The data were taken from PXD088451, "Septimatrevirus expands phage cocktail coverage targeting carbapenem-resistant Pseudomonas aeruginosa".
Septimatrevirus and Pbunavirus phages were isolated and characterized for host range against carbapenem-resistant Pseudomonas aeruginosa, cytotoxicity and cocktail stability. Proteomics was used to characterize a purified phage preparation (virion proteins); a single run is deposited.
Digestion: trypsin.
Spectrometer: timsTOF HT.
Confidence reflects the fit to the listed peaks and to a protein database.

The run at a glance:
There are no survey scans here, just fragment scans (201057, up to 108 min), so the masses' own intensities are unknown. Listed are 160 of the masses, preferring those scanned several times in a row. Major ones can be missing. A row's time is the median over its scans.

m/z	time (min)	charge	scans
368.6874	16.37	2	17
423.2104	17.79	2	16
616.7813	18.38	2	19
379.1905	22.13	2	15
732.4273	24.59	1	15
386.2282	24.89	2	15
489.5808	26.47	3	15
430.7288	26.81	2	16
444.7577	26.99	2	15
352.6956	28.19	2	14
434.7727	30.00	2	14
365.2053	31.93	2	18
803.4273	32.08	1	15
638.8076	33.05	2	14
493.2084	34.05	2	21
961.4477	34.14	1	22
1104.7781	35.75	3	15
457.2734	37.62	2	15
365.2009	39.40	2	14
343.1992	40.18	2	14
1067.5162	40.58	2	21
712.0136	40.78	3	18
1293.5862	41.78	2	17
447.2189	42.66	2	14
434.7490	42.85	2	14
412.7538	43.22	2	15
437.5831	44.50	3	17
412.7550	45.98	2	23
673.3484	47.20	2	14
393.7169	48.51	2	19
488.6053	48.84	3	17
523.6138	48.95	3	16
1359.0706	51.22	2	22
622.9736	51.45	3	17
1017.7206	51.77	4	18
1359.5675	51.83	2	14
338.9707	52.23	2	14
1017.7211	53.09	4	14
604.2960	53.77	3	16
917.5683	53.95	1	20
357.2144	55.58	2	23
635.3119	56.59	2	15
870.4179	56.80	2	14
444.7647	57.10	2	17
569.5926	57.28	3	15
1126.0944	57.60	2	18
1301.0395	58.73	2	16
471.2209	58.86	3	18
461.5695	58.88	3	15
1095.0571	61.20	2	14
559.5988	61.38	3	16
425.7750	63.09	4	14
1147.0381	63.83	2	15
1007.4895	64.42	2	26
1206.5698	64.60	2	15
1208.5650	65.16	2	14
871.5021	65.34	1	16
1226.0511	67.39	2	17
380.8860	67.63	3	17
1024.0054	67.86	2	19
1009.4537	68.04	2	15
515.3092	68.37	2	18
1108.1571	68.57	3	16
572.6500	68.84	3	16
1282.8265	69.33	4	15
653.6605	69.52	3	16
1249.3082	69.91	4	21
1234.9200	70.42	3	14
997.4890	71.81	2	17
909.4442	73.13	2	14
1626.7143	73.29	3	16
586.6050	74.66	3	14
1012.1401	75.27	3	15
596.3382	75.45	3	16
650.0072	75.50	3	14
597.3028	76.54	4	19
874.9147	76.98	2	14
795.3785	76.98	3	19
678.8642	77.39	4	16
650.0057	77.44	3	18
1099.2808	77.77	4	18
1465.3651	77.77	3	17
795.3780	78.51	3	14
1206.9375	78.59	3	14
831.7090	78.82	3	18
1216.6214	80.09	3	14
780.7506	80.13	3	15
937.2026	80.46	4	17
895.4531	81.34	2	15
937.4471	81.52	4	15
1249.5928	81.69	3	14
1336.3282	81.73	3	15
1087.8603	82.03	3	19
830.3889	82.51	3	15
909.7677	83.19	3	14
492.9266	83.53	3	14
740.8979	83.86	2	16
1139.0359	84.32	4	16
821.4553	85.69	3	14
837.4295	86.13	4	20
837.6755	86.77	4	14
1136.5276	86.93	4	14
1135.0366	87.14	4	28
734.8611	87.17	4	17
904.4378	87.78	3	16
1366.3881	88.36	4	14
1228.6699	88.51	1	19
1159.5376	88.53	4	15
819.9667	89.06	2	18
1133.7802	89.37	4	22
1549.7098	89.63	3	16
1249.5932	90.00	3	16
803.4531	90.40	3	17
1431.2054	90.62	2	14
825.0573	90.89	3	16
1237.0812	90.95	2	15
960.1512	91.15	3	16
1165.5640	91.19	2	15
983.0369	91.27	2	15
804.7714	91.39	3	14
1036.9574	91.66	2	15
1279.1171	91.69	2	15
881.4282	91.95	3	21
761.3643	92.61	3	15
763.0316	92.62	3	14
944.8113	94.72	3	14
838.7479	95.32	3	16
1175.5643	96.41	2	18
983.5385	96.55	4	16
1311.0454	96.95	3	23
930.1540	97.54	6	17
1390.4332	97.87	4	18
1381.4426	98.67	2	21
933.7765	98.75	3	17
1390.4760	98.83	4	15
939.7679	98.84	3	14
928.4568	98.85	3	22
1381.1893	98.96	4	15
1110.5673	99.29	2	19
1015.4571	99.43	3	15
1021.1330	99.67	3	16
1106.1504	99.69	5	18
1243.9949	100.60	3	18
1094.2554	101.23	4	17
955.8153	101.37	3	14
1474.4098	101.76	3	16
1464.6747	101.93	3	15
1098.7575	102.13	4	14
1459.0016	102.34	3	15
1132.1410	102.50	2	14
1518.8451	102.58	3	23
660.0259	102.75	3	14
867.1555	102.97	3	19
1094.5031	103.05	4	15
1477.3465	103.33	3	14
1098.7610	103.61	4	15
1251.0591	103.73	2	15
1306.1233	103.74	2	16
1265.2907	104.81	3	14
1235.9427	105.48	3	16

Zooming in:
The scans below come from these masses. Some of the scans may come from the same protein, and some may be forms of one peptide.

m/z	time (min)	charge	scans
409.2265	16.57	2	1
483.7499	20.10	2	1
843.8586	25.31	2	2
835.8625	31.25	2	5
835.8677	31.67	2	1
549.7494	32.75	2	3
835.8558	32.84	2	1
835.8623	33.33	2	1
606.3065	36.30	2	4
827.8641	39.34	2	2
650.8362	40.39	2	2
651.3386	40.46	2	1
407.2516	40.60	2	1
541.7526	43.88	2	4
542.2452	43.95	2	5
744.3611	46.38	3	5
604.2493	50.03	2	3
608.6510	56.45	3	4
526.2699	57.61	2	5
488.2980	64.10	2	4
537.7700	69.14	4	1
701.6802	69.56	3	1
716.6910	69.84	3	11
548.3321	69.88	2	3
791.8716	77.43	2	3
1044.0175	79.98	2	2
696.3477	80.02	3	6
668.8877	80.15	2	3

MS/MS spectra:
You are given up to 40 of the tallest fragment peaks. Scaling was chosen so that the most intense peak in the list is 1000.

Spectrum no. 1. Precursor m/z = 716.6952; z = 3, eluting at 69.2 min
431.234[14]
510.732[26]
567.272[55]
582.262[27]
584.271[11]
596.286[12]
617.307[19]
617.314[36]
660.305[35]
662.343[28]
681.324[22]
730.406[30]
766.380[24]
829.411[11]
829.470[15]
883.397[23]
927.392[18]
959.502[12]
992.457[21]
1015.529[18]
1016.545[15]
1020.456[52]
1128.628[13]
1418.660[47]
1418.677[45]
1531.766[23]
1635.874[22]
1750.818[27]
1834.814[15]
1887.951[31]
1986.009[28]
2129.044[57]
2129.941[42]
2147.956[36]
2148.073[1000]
What it could be:
  YPDHEVAAHLGEVLWAQGR - 99%
Peaks accounted for: 431.234: y4, 617.314: y5, 730.406: y6, 829.470: y7, 1015.529: y9, 1128.628: y10, 1635.874: y15, 1887.951: y17, 662.343: y18³⁺, 883.397: b8, 1020.456: b9, 510.732: b9²⁺, 567.272: b10²⁺, 660.305: b12²⁺, 1418.677: b13, 1531.766: b14, 766.380: b14²⁺, 992.457: a9, 2148.073: p

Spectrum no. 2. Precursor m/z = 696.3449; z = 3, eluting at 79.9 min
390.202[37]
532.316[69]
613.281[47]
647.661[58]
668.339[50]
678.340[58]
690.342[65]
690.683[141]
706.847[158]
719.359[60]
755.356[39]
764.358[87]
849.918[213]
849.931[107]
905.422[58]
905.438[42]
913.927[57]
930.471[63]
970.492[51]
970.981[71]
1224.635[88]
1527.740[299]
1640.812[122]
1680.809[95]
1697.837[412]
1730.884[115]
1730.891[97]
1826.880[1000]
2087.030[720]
What it could be:
  FLEGLDGMDNAAHTVLLDR - 90%
Peaks accounted for: 1224.635: y11, 678.340: y12²⁺, 706.847: y13²⁺, 1527.740: y14, 764.358: y14²⁺, 1640.812: y15, 1697.837: y16, 1826.880: y17, 913.927: y17²⁺, 970.492: y18²⁺, 390.202: b3, 755.356: y14-H2O²⁺, 1680.809: y16-NH3, 905.422: y17-NH3²⁺, 690.342: p-H2O³⁺, 690.683: p-NH3³⁺, 2087.030: p

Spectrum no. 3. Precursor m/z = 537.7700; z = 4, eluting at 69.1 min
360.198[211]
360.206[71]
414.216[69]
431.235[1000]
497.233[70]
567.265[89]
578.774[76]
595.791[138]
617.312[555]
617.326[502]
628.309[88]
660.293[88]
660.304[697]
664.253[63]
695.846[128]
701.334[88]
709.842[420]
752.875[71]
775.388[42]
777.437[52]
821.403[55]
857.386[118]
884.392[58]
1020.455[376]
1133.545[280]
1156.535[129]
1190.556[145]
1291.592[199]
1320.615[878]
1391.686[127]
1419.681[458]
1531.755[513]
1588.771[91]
Same neutral mass as scan 1, in a different charge state and at about the same time. Recurring here: scan 1's b9, b10²⁺, b12²⁺, b14, y4 and y5.
What it could be:
  YPDHEVAAHLGEVLWAQGR - 90%
Peaks accounted for: 360.198: y3, 431.235: y4, 617.312: y5, 1020.455: b9, 1133.545: b10, 567.265: b10²⁺, 1190.556: b11, 595.791: b11²⁺, 660.304: b12²⁺, 709.842: b13²⁺, 1531.755: b14, 414.216: y4-NH3

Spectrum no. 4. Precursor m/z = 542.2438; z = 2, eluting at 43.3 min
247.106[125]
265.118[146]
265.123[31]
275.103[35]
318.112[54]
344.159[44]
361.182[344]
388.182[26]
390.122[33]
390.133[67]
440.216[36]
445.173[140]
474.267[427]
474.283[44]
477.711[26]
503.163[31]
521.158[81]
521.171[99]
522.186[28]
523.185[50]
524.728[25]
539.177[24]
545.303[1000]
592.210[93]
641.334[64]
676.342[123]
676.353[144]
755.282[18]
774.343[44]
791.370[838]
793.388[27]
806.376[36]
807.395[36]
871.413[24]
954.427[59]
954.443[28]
What it could be:
  EYN[Deamidated]MALGER - 99%
Peaks accounted for: 361.182: y3, 474.267: y4, 545.303: y5, 676.342: y6, 791.370: y7, 954.427: y8, 539.177: b4, 344.159: y3-NH3, 774.343: y7-NH3, 275.103: b2-H2O, 390.133: b3-H2O, 521.171: b4-H2O, 592.210: b5-H2O, 265.118: a2, 318.112: int N[Deamidated]MA

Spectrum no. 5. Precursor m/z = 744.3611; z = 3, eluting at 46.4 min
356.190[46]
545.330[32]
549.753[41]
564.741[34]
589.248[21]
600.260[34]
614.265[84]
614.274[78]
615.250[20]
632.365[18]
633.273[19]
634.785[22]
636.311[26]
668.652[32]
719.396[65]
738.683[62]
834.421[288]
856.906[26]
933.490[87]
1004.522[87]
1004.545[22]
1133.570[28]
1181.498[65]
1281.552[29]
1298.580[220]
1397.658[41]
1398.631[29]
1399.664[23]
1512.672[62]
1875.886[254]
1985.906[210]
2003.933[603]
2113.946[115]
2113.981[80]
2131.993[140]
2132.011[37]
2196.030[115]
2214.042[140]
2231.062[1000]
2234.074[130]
What it could be:
  VQQYQDHAGAEAVDSSGLEVK - 99%
Peaks accounted for: 545.330: y5, 632.365: y6, 719.396: y7, 834.421: y8, 933.490: y9, 1004.522: y10, 1133.570: y11, 856.906: y17²⁺, 1875.886: y18, 2003.933: y19, 668.652: y19³⁺, 2131.993: y20, 356.190: b3, 549.753: b10²⁺, 614.274: b11²⁺, 1298.580: b12, 1397.658: b13, 1512.672: b14, 2113.981: y20-H2O, 1281.552: b12-NH3, 738.683: p-NH3³⁺, 2231.062: p

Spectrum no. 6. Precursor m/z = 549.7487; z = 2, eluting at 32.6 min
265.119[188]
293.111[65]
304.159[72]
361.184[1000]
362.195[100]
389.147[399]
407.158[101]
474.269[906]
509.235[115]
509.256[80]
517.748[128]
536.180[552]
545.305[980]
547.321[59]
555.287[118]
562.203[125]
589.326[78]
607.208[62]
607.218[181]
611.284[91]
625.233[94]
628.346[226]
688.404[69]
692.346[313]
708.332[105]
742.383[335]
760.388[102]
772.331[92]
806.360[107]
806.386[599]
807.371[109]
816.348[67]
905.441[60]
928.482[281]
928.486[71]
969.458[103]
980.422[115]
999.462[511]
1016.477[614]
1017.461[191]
Compared with scan 4, this peptide measures about 15.01 Da heavier. The peaks in common include that scan's y3, y4 and y5. Moved by the same mass: scan 4's y7 to 806.386, y8 to 969.458.
What it could be:
  EYNM[Oxidation]ALGER - 99%
Peaks accounted for: 304.159: y2, 361.184: y3, 474.269: y4, 545.305: y5, 692.346: y6, 806.386: y7, 969.458: y8, 293.111: b2, 407.158: b3, 625.233: b5, 628.346: y6-CH4SO, 742.383: y7-CH4SO, 389.147: b3-H2O, 536.180: b4-H2O, 607.218: b5-H2O, 265.119: a2, 517.748: p-CH4SO²⁺

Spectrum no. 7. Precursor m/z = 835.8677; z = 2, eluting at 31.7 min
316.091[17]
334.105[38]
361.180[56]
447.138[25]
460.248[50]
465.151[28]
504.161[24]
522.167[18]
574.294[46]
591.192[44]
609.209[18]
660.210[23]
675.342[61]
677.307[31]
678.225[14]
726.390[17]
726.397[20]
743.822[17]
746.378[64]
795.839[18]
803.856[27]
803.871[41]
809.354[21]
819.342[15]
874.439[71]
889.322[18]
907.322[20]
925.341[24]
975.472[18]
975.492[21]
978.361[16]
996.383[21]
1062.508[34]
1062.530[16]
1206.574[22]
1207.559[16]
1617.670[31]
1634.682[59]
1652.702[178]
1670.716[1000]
What it could be:
  EGM[Oxidation]MGSSTQATNVDAR - 65%
  EGMM[Oxidation]GSSTQATNVDAR - 35%
Peaks accounted for (best match): 361.180: y3, 460.248: y4, 574.294: y5, 675.342: y6, 746.378: y7, 874.439: y8, 975.492: y9, 1062.508: y10, 1206.574: y12, 334.105: b3, 465.151: b4, 522.167: b5, 609.209: b6, 925.341: b9, 996.383: b10, 316.091: b3-H2O, 447.138: b4-H2O, 504.161: b5-H2O, 591.192: b6-H2O, 678.225: b7-H2O, 907.322: b9-H2O, 978.361: b10-H2O, 803.856: p-CH4SO²⁺, 1670.716: p

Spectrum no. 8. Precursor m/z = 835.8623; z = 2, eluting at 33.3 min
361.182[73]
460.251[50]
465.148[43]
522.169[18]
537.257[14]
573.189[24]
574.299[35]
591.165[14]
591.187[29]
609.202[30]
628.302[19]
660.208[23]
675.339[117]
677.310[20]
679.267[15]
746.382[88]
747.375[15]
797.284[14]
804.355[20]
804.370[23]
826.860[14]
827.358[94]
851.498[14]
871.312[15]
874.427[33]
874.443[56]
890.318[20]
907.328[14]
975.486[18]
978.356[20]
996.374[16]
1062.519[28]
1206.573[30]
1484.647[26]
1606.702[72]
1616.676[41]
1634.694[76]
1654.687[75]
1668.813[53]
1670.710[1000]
What it could be:
  EGMM[Oxidation]GSSTQATNVDAR - 95%
Peaks accounted for: 361.182: y3, 460.251: y4, 574.299: y5, 675.339: y6, 746.382: y7, 874.443: y8, 975.486: y9, 1062.519: y10, 1206.573: y12, 677.310: y13²⁺, 1484.647: y14, 465.148: b4, 522.169: b5, 609.202: b6, 797.284: b8, 996.374: b10, 591.187: b6-H2O, 907.328: b9-H2O, 978.356: b10-H2O, 826.860: p-H2O²⁺, 827.358: p-NH3²⁺, 1670.710: p

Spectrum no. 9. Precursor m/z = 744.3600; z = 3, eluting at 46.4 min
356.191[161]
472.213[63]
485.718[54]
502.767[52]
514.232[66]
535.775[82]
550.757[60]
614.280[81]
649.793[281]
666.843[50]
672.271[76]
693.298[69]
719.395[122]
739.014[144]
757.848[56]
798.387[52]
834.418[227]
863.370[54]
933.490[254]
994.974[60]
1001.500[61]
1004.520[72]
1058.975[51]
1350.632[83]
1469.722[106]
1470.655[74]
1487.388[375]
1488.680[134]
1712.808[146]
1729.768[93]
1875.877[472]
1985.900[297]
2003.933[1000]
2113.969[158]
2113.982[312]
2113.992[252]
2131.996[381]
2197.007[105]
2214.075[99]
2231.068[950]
Same precursor as scan 5 and at about the same time. The peaks in common include that scan's b11²⁺, y7, y8, y9, y10, y18, y19 and y20.
What it could be:
  VQQYQDHAGAEAVDSSGLEVK - 99%
Peaks accounted for: 719.395: y7, 834.418: y8, 933.490: y9, 1004.520: y10, 502.767: y10²⁺, 666.843: y14²⁺, 1469.722: y15, 1712.808: y17, 1875.877: y18, 2003.933: y19, 2131.996: y20, 356.191: b3, 485.718: b8²⁺, 514.232: b9²⁺, 614.280: b11²⁺, 649.793: b12²⁺, 1985.900: b19, 2113.982: y20-H2O, 863.370: b17-H2O²⁺, 2231.068: p

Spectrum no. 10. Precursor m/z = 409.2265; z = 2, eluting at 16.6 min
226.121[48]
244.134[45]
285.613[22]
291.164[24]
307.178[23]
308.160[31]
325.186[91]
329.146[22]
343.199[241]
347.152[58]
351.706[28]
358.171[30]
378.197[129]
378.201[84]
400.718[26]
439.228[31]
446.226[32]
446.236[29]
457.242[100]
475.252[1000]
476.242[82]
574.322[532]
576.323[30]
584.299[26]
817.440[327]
What it could be:
  DKVPSGSK - 99%
Peaks accounted for: 291.164: y3, 378.197: y4, 475.252: y5, 574.322: y6, 351.706: y7²⁺, 343.199: b3, 584.299: b6, 457.242: y5-H2O, 226.121: b2-H2O, 325.186: b3-H2O, 400.718: p-NH3²⁺, 817.440: p, 329.146: int PSGS

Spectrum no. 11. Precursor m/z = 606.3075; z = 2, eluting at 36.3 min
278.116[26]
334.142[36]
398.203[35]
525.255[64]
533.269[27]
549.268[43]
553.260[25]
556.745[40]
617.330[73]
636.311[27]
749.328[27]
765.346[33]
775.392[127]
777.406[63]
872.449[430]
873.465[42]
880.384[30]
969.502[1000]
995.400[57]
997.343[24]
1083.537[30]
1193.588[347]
What it could be:
  QNPPSAAEIER - 99%
Peaks accounted for: 617.330: y5, 775.392: y7, 872.449: y8, 969.502: y9, 1083.537: y10, 533.269: y10-H2O²⁺, 553.260: int PPSAAE

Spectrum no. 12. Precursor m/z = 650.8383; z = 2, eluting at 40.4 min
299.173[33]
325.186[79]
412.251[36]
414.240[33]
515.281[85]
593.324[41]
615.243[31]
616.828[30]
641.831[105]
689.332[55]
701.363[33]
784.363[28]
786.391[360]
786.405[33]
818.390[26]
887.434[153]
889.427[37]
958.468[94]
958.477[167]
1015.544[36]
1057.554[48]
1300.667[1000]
What it could be:
  DKVATPEWQAR - 99%
Peaks accounted for: 689.332: y5, 786.391: y6, 887.434: y7, 958.477: y8, 1057.554: y9, 593.324: y10²⁺, 414.240: b4, 515.281: b5, 325.186: b3-H2O, 641.831: p-H2O²⁺, 1300.667: p

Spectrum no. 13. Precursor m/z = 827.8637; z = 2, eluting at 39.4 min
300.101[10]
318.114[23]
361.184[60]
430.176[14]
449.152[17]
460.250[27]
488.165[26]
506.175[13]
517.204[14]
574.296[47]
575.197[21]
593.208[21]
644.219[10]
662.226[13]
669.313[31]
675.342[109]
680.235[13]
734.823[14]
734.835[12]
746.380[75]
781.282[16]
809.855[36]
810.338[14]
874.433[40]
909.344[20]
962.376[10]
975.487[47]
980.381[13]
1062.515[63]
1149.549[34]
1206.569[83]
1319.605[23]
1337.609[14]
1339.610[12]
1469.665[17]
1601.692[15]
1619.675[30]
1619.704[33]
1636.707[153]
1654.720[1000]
Relative to scan 8, this peptide measures about 16.00 Da lighter. Shared peaks include that scan's y4, y5, y6, y7, y8, y9, y10 and y12. Moved by the same mass: scan 8's b4 to 449.152, b5 to 506.175, b6 to 593.208, b8 to 781.282, b10 to 980.381.
What it could be:
  EGMMGSSTQATNVDAR - 99%
Peaks accounted for: 361.184: y3, 460.250: y4, 574.296: y5, 675.342: y6, 746.380: y7, 874.433: y8, 975.487: y9, 1062.515: y10, 1149.549: y11, 1206.569: y12, 1337.609: y13, 669.313: y13²⁺, 734.835: y14²⁺, 318.114: b3, 449.152: b4, 506.175: b5, 593.208: b6, 680.235: b7, 781.282: b8, 909.344: b9, 980.381: b10, 1319.605: y13-H2O, 300.101: b3-H2O, 488.165: b5-H2O, 575.197: b6-H2O, 662.226: b7-H2O, 962.376: b10-H2O, 1654.720: p

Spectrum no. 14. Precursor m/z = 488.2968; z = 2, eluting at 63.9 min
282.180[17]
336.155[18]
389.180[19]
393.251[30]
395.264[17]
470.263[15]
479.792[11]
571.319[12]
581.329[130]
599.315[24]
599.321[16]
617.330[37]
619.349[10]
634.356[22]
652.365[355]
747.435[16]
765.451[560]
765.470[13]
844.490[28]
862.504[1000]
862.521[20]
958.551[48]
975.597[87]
What it could be:
  LPLATSFVK - 99%
Peaks accounted for: 393.251: y3, 581.329: y5, 652.365: y6, 765.451: y7, 862.504: y8, 395.264: b4, 634.356: y6-H2O, 747.435: y7-H2O, 844.490: y8-H2O, 282.180: int PLA, 336.155: int TSF, 470.263: int PLATS, 617.330: int PLATSF

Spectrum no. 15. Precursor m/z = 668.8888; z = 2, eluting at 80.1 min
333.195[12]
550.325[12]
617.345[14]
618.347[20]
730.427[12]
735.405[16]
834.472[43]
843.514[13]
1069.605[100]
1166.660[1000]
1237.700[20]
What it could be:
  VAPPELLGQVWK - 99%
Peaks accounted for: 333.195: y2, 617.345: y5, 730.427: y6, 843.514: y7, 1069.605: y9, 1166.660: y10, 1237.700: y11, 550.325: int PPELL

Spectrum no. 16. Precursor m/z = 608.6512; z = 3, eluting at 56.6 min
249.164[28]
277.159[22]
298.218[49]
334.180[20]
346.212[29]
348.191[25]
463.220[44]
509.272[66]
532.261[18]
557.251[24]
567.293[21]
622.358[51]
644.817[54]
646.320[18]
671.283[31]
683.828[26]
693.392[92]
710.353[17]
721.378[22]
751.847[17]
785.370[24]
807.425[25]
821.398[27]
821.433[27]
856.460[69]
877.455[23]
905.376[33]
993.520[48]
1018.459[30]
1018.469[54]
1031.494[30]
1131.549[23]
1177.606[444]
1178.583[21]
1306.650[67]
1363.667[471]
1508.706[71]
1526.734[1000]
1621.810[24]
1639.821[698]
What it could be:
  AIIYGEPSHYAIYAQK - 99%
Peaks accounted for: 346.212: y3, 509.272: y4, 622.358: y5, 693.392: y6, 856.460: y7, 993.520: y8, 1177.606: y10, 1306.650: y11, 1363.667: y12, 1526.734: y13, 1639.821: y14, 298.218: b3, 1131.549: b10, 532.261: y9-NH3²⁺, 644.817: y11-H2O²⁺, 1508.706: y13-H2O, 1621.810: y14-H2O, 334.180: int IYG, 348.191: int YAI, 463.220: int IYGE

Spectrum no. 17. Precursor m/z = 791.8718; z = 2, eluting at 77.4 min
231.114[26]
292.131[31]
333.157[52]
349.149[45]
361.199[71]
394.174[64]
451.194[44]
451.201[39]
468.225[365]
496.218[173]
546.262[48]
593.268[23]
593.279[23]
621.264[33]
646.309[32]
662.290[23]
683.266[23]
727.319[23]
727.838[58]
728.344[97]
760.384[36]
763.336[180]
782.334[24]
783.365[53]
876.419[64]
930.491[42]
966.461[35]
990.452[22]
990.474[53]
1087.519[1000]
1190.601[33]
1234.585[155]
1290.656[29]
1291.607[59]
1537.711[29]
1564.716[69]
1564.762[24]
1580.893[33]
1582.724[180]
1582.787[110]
What it could be:
  GAYGFPNLTDADWR - 99%
Peaks accounted for: 361.199: y2, 662.290: y5, 763.336: y6, 876.419: y7, 990.474: y8, 1087.519: y9, 1234.585: y10, 1291.607: y11, 646.309: y11²⁺, 727.838: y12²⁺, 292.131: b3, 349.149: b4, 496.218: b5, 593.268: b6, 468.225: a5, 783.365: p-NH3²⁺, 1582.724: p, 728.344: y12²⁺+i

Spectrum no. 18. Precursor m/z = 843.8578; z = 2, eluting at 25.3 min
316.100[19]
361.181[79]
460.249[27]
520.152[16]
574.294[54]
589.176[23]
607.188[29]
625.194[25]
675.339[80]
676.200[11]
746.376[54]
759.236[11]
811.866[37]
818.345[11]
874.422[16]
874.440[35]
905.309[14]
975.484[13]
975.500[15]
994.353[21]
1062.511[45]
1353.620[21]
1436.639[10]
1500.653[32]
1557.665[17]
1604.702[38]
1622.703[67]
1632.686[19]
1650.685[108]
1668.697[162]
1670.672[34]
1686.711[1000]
Against scan 8, the neutral mass is about 15.99 Da heavier. Recurring here: that scan's y3, y4, y5, y6, y7, y8, y9 and y10. Shifted by that mass: scan 8's b6 to 625.194, y14 to 1500.653.
What it could be:
  EGM[Oxidation]M[Oxidation]GSSTQATNVDAR - 99%
Peaks accounted for: 361.181: y3, 460.249: y4, 574.294: y5, 675.339: y6, 746.376: y7, 874.440: y8, 975.484: y9, 1062.511: y10, 1353.620: y13, 1500.653: y14, 1557.665: y15, 625.194: b6, 1436.639: y14-CH4SO, 316.100: b3-H2O, 520.152: b5-H2O, 607.188: b6-H2O, 994.353: b10-H2O, 1686.711: p

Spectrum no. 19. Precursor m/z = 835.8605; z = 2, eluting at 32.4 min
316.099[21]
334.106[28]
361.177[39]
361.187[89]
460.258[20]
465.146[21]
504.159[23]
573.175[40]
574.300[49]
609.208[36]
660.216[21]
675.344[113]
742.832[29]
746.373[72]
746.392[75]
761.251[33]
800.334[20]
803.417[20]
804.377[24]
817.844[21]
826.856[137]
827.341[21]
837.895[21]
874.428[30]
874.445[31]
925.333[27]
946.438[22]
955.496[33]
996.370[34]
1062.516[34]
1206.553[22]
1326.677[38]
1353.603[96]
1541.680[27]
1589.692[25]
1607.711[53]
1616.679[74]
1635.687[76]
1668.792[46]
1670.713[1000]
Same precursor as scan 8. A modification may sit on another residue here, which would move the fragments between the two sites. Recurring here: that scan's y3, y4, y5, y6, y7, y8, y10 and y12.
What it could be:
  EGM[Oxidation]MGSSTQATNVDAR - 75%
  EGMM[Oxidation]GSSTQATNVDAR - 20%
Peaks accounted for (best match): 361.187: y3, 460.258: y4, 574.300: y5, 675.344: y6, 746.373: y7, 874.445: y8, 1062.516: y10, 1206.553: y12, 742.832: y14²⁺, 1541.680: y15, 334.106: b3, 465.146: b4, 609.208: b6, 925.333: b9, 996.370: b10, 316.099: b3-H2O, 504.159: b5-H2O, 826.856: p-H2O²⁺, 827.341: p-NH3²⁺, 1670.713: p

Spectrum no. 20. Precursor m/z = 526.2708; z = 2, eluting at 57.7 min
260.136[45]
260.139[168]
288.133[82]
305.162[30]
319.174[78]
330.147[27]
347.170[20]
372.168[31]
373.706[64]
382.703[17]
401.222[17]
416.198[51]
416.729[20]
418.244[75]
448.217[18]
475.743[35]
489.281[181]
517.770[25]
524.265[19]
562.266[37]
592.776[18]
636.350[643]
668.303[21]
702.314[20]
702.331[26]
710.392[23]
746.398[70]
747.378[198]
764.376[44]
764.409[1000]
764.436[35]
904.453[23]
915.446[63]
What it could be:
  TWQFAVGSR - 99%
Peaks accounted for: 319.174: y3, 418.244: y4, 489.281: y5, 636.350: y6, 764.409: y7, 475.743: y8²⁺, 288.133: b2, 416.198: b3, 746.398: y7-H2O, 747.378: y7-NH3, 373.706: y7-H2O²⁺, 260.139: a2, 347.170: int QFA

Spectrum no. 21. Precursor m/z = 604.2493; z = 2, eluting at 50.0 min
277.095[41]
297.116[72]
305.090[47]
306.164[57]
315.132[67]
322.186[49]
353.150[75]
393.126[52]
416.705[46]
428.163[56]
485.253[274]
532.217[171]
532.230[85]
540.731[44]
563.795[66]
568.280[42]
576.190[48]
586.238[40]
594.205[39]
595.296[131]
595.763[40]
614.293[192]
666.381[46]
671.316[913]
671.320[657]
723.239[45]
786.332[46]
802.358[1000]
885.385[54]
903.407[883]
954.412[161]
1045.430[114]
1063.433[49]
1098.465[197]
What it could be:
  SGC[Carbamidomethyl]TMGEYFR - 99%
Peaks accounted for: 322.186: y2, 485.253: y3, 614.293: y4, 671.316: y5, 802.358: y6, 903.407: y7, 1063.433: y8, 532.217: y8²⁺, 305.090: b3, 594.205: b6, 723.239: b7, 885.385: y7-H2O, 1045.430: y8-H2O, 576.190: b6-H2O, 277.095: a3, 393.126: int C[Carbamidomethyl]TM

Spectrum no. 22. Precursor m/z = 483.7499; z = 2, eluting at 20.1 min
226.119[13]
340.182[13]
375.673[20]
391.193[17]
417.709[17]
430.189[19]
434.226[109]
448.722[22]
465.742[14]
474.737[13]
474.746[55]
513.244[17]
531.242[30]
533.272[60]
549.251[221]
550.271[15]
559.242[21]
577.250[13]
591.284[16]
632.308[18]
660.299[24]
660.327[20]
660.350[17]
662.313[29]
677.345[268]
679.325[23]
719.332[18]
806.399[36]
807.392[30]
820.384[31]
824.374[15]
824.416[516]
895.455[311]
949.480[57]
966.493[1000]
What it could be:
  AAFKDEGTK - 99%
Peaks accounted for: 434.226: y4, 549.251: y5, 677.345: y6, 824.416: y7, 895.455: y8, 533.272: b5, 662.313: b6, 719.332: b7, 820.384: b8, 531.242: y5-H2O, 660.327: y6-NH3, 806.399: y7-H2O, 807.392: y7-NH3, 474.746: p-H2O²⁺, 966.493: p

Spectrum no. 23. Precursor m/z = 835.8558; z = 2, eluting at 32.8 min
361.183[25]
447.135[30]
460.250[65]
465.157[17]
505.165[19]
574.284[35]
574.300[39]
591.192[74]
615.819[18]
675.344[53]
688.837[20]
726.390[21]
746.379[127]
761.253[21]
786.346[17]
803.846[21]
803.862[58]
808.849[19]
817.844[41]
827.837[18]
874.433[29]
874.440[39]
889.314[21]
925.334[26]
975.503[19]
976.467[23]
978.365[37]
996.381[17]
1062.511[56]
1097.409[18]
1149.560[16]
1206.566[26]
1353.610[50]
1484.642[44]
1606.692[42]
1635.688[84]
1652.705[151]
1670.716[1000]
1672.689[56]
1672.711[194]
Same precursor as scan 8 and at about the same time. Shared peaks include that scan's y5, y6, y7, y8, y9, y10, y12 and y14.
What it could be:
  EGMM[Oxidation]GSSTQATNVDAR - 85%
Peaks accounted for: 361.183: y3, 460.250: y4, 574.300: y5, 675.344: y6, 746.379: y7, 874.440: y8, 975.503: y9, 1062.511: y10, 1149.560: y11, 1206.566: y12, 1353.610: y13, 1484.642: y14, 925.334: b9, 996.381: b10, 1097.409: b11, 447.135: b4-H2O, 591.192: b6-H2O, 978.365: b10-H2O, 803.862: p-CH4SO²⁺, 1670.716: p

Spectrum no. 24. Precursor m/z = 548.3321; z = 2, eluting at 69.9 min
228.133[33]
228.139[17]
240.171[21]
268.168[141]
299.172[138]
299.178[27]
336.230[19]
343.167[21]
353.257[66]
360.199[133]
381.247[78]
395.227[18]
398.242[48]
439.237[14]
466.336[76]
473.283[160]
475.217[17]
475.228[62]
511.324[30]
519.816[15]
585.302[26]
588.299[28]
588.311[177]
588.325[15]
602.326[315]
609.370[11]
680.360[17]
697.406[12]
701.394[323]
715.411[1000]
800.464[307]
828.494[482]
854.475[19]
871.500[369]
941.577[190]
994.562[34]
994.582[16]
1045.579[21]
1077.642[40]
What it could be:
  GPLILELNAR - 99%
Peaks accounted for: 360.199: y3, 473.283: y4, 602.326: y5, 715.411: y6, 828.494: y7, 941.577: y8, 519.816: y9²⁺, 268.168: b3, 381.247: b4, 585.302: y5-NH3, 697.406: y6-H2O, 240.171: a3, 353.257: a4, 228.133: int LN, 299.172: int LNA

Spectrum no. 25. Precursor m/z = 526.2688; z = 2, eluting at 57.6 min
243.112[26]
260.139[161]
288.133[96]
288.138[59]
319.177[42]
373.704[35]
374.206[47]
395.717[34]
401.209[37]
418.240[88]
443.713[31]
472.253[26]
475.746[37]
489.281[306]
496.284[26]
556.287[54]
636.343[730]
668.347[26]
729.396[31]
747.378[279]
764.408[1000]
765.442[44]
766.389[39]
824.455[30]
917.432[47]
The same precursor as scan 20 and at about the same time. Shared peaks include scan 20's b2, y3, y4, y5, y6, y7 and y8²⁺.
What it could be:
  TWQFAVGSR - 99%
Peaks accounted for: 319.177: y3, 418.240: y4, 489.281: y5, 636.343: y6, 764.408: y7, 475.746: y8²⁺, 288.133: b2, 401.209: y4-NH3, 472.253: y5-NH3, 747.378: y7-NH3, 373.704: y7-H2O²⁺, 260.139: a2

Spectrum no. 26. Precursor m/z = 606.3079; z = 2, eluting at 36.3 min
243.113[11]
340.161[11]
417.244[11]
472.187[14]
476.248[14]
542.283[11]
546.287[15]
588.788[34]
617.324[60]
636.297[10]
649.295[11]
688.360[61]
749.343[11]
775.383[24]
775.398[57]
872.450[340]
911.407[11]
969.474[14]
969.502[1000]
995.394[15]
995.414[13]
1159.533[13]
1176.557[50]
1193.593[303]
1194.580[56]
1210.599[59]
Same precursor as scan 11 and at about the same time. Recurring here: that scan's y5, y7, y8 and y9.
What it could be:
  QNPPSAAEIER - 99%
Peaks accounted for: 417.244: y3, 546.287: y4, 617.324: y5, 688.360: y6, 775.398: y7, 872.450: y8, 969.502: y9, 542.283: y10²⁺, 243.113: b2, 340.161: b3, 476.248: y9-H2O²⁺, 649.295: b7-NH3

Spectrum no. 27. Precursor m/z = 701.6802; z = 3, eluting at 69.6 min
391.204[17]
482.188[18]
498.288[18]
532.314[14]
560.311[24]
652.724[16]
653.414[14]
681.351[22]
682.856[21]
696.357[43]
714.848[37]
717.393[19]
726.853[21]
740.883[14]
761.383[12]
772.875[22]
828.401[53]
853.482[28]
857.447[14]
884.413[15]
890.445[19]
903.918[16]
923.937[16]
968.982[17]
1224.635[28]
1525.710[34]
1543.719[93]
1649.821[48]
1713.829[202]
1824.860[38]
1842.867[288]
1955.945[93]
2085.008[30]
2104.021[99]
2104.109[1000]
Compared with scan 2, this peptide measures about 16.01 Da heavier. Recurring here: scan 2's y11. Moved by the same mass, divided by the ion's charge: that scan's y13²⁺ to 714.848, y14 to 1543.719, y16 to 1713.829, y17 to 1842.867.
What it could be:
  FLEGLDGM[Oxidation]DNAAHTVLLDR - 90%
Peaks accounted for: 853.482: y7, 498.288: y9²⁺, 1224.635: y11, 714.848: y13²⁺, 1543.719: y14, 1713.829: y16, 1842.867: y17, 1955.945: y18, 560.311: b5, 1525.710: y14-H2O, 1649.821: y16-CH4SO, 1824.860: y17-H2O, 532.314: a5

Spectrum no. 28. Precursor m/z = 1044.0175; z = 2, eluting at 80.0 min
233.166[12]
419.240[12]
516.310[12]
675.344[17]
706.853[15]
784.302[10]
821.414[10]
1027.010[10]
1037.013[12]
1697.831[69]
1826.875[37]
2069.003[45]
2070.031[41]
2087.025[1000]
The same neutral mass as scan 2, at another charge and at about the same time. Shared peaks include scan 2's y13²⁺, y16 and y17.
What it could be:
  FLEGLDGMDNAAHTVLLDR - 60%
Peaks accounted for: 516.310: y4, 706.853: y13²⁺, 1697.831: y16, 1826.875: y17, 233.166: a2, 2087.025: p

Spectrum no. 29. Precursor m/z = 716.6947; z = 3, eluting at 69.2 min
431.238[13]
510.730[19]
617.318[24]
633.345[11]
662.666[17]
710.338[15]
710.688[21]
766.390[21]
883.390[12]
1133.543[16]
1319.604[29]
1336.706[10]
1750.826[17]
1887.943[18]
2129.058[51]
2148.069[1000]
The same precursor as scan 1 and at about the same time. Shared peaks include scan 1's b8, b9²⁺, b14²⁺, y4, y5 and y17.
What it could be:
  YPDHEVAAHLGEVLWAQGR - 90%
Peaks accounted for: 431.238: y4, 617.318: y5, 633.345: y11²⁺, 1336.706: y12, 1887.943: y17, 883.390: b8, 510.730: b9²⁺, 1133.543: b10, 1319.604: b12, 766.390: b14²⁺, 710.688: p-H2O³⁺, 2148.069: p

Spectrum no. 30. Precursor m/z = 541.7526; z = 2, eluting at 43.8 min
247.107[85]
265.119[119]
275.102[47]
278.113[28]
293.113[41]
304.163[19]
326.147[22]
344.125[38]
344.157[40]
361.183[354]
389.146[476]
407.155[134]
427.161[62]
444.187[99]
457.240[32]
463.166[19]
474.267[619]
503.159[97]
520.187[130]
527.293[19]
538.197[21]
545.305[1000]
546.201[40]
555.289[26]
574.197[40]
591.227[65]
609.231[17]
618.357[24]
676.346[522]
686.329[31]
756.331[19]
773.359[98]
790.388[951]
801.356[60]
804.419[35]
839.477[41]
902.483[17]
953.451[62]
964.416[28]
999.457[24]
Against scan 4, the neutral mass is about 0.98 Da lighter. Recurring here: scan 4's y3, y4, y5 and y6. Shifted by that mass: that scan's b4 to 538.197, y7 to 790.388, y8 to 953.451.
What it could be:
  EYNMALGER - 99%
Peaks accounted for: 304.163: y2, 361.183: y3, 474.267: y4, 545.305: y5, 676.346: y6, 790.388: y7, 953.451: y8, 293.113: b2, 407.155: b3, 538.197: b4, 609.231: b5, 344.157: y3-NH3, 457.240: y4-NH3, 527.293: y5-H2O, 773.359: y7-NH3, 275.102: b2-H2O, 389.146: b3-H2O, 520.187: b4-H2O, 591.227: b5-H2O, 265.119: a2, 278.113: int YN

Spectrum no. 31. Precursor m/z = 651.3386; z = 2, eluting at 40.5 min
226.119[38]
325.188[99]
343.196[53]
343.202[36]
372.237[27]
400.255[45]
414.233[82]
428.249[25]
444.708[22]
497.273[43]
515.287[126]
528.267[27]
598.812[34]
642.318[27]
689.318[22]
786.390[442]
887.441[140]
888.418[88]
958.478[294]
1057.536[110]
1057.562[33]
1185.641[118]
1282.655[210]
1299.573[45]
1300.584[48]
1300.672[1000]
What it could be:
  DKVATPEWQAR selected as M+1 - 99%
Peaks accounted for: 786.390: y6, 887.441: y7, 958.478: y8, 1057.536: y9, 1185.641: y10, 343.196: b3, 414.233: b4, 515.287: b5, 528.267: b9²⁺, 226.119: b2-H2O, 325.188: b3-H2O, 497.273: b5-H2O, 642.318: p-NH3²⁺, 1300.672: p, 400.255: int KVAT

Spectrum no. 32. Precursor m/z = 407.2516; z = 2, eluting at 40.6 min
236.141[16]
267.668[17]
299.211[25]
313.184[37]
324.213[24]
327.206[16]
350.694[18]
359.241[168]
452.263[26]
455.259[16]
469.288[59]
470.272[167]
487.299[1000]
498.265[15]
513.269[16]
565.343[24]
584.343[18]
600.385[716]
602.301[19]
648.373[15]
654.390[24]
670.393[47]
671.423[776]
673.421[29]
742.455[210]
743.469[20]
What it could be:
  AAAIQLAR - 99%
Peaks accounted for: 359.241: y3, 487.299: y4, 600.385: y5, 671.423: y6, 742.455: y7, 327.206: b4, 455.259: b5, 469.288: y4-H2O, 470.272: y4-NH3, 654.390: y6-NH3

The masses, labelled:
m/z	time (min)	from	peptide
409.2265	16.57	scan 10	DKVPSGSK
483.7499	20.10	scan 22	AAFKDEGTK
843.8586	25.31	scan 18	EGM[Oxidation]M[Oxidation]GSSTQATNVDAR
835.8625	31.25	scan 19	EGM[Oxidation]MGSSTQATNVDAR (site uncertain)
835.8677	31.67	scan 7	EGM[Oxidation]MGSSTQATNVDAR (site uncertain)
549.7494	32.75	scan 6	EYNM[Oxidation]ALGER
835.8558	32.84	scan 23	EGMM[Oxidation]GSSTQATNVDAR
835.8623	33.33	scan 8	EGMM[Oxidation]GSSTQATNVDAR
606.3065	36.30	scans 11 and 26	QNPPSAAEIER
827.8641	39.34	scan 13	EGMMGSSTQATNVDAR
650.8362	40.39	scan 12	DKVATPEWQAR
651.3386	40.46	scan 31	DKVATPEWQAR selected as M+1
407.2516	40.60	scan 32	AAAIQLAR
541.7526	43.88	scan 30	EYNMALGER
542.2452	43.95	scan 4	EYN[Deamidated]MALGER
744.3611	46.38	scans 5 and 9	VQQYQDHAGAEAVDSSGLEVK
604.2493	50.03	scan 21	SGC[Carbamidomethyl]TMGEYFR
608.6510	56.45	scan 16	AIIYGEPSHYAIYAQK
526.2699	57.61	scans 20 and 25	TWQFAVGSR
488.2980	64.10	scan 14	LPLATSFVK
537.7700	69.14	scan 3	YPDHEVAAHLGEVLWAQGR
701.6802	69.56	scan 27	FLEGLDGM[Oxidation]DNAAHTVLLDR
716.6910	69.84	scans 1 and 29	YPDHEVAAHLGEVLWAQGR
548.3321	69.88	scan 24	GPLILELNAR
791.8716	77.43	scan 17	GAYGFPNLTDADWR
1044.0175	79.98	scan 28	FLEGLDGMDNAAHTVLLDR (uncertain)
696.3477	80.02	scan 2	FLEGLDGMDNAAHTVLLDR
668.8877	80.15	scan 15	VAPPELLGQVWK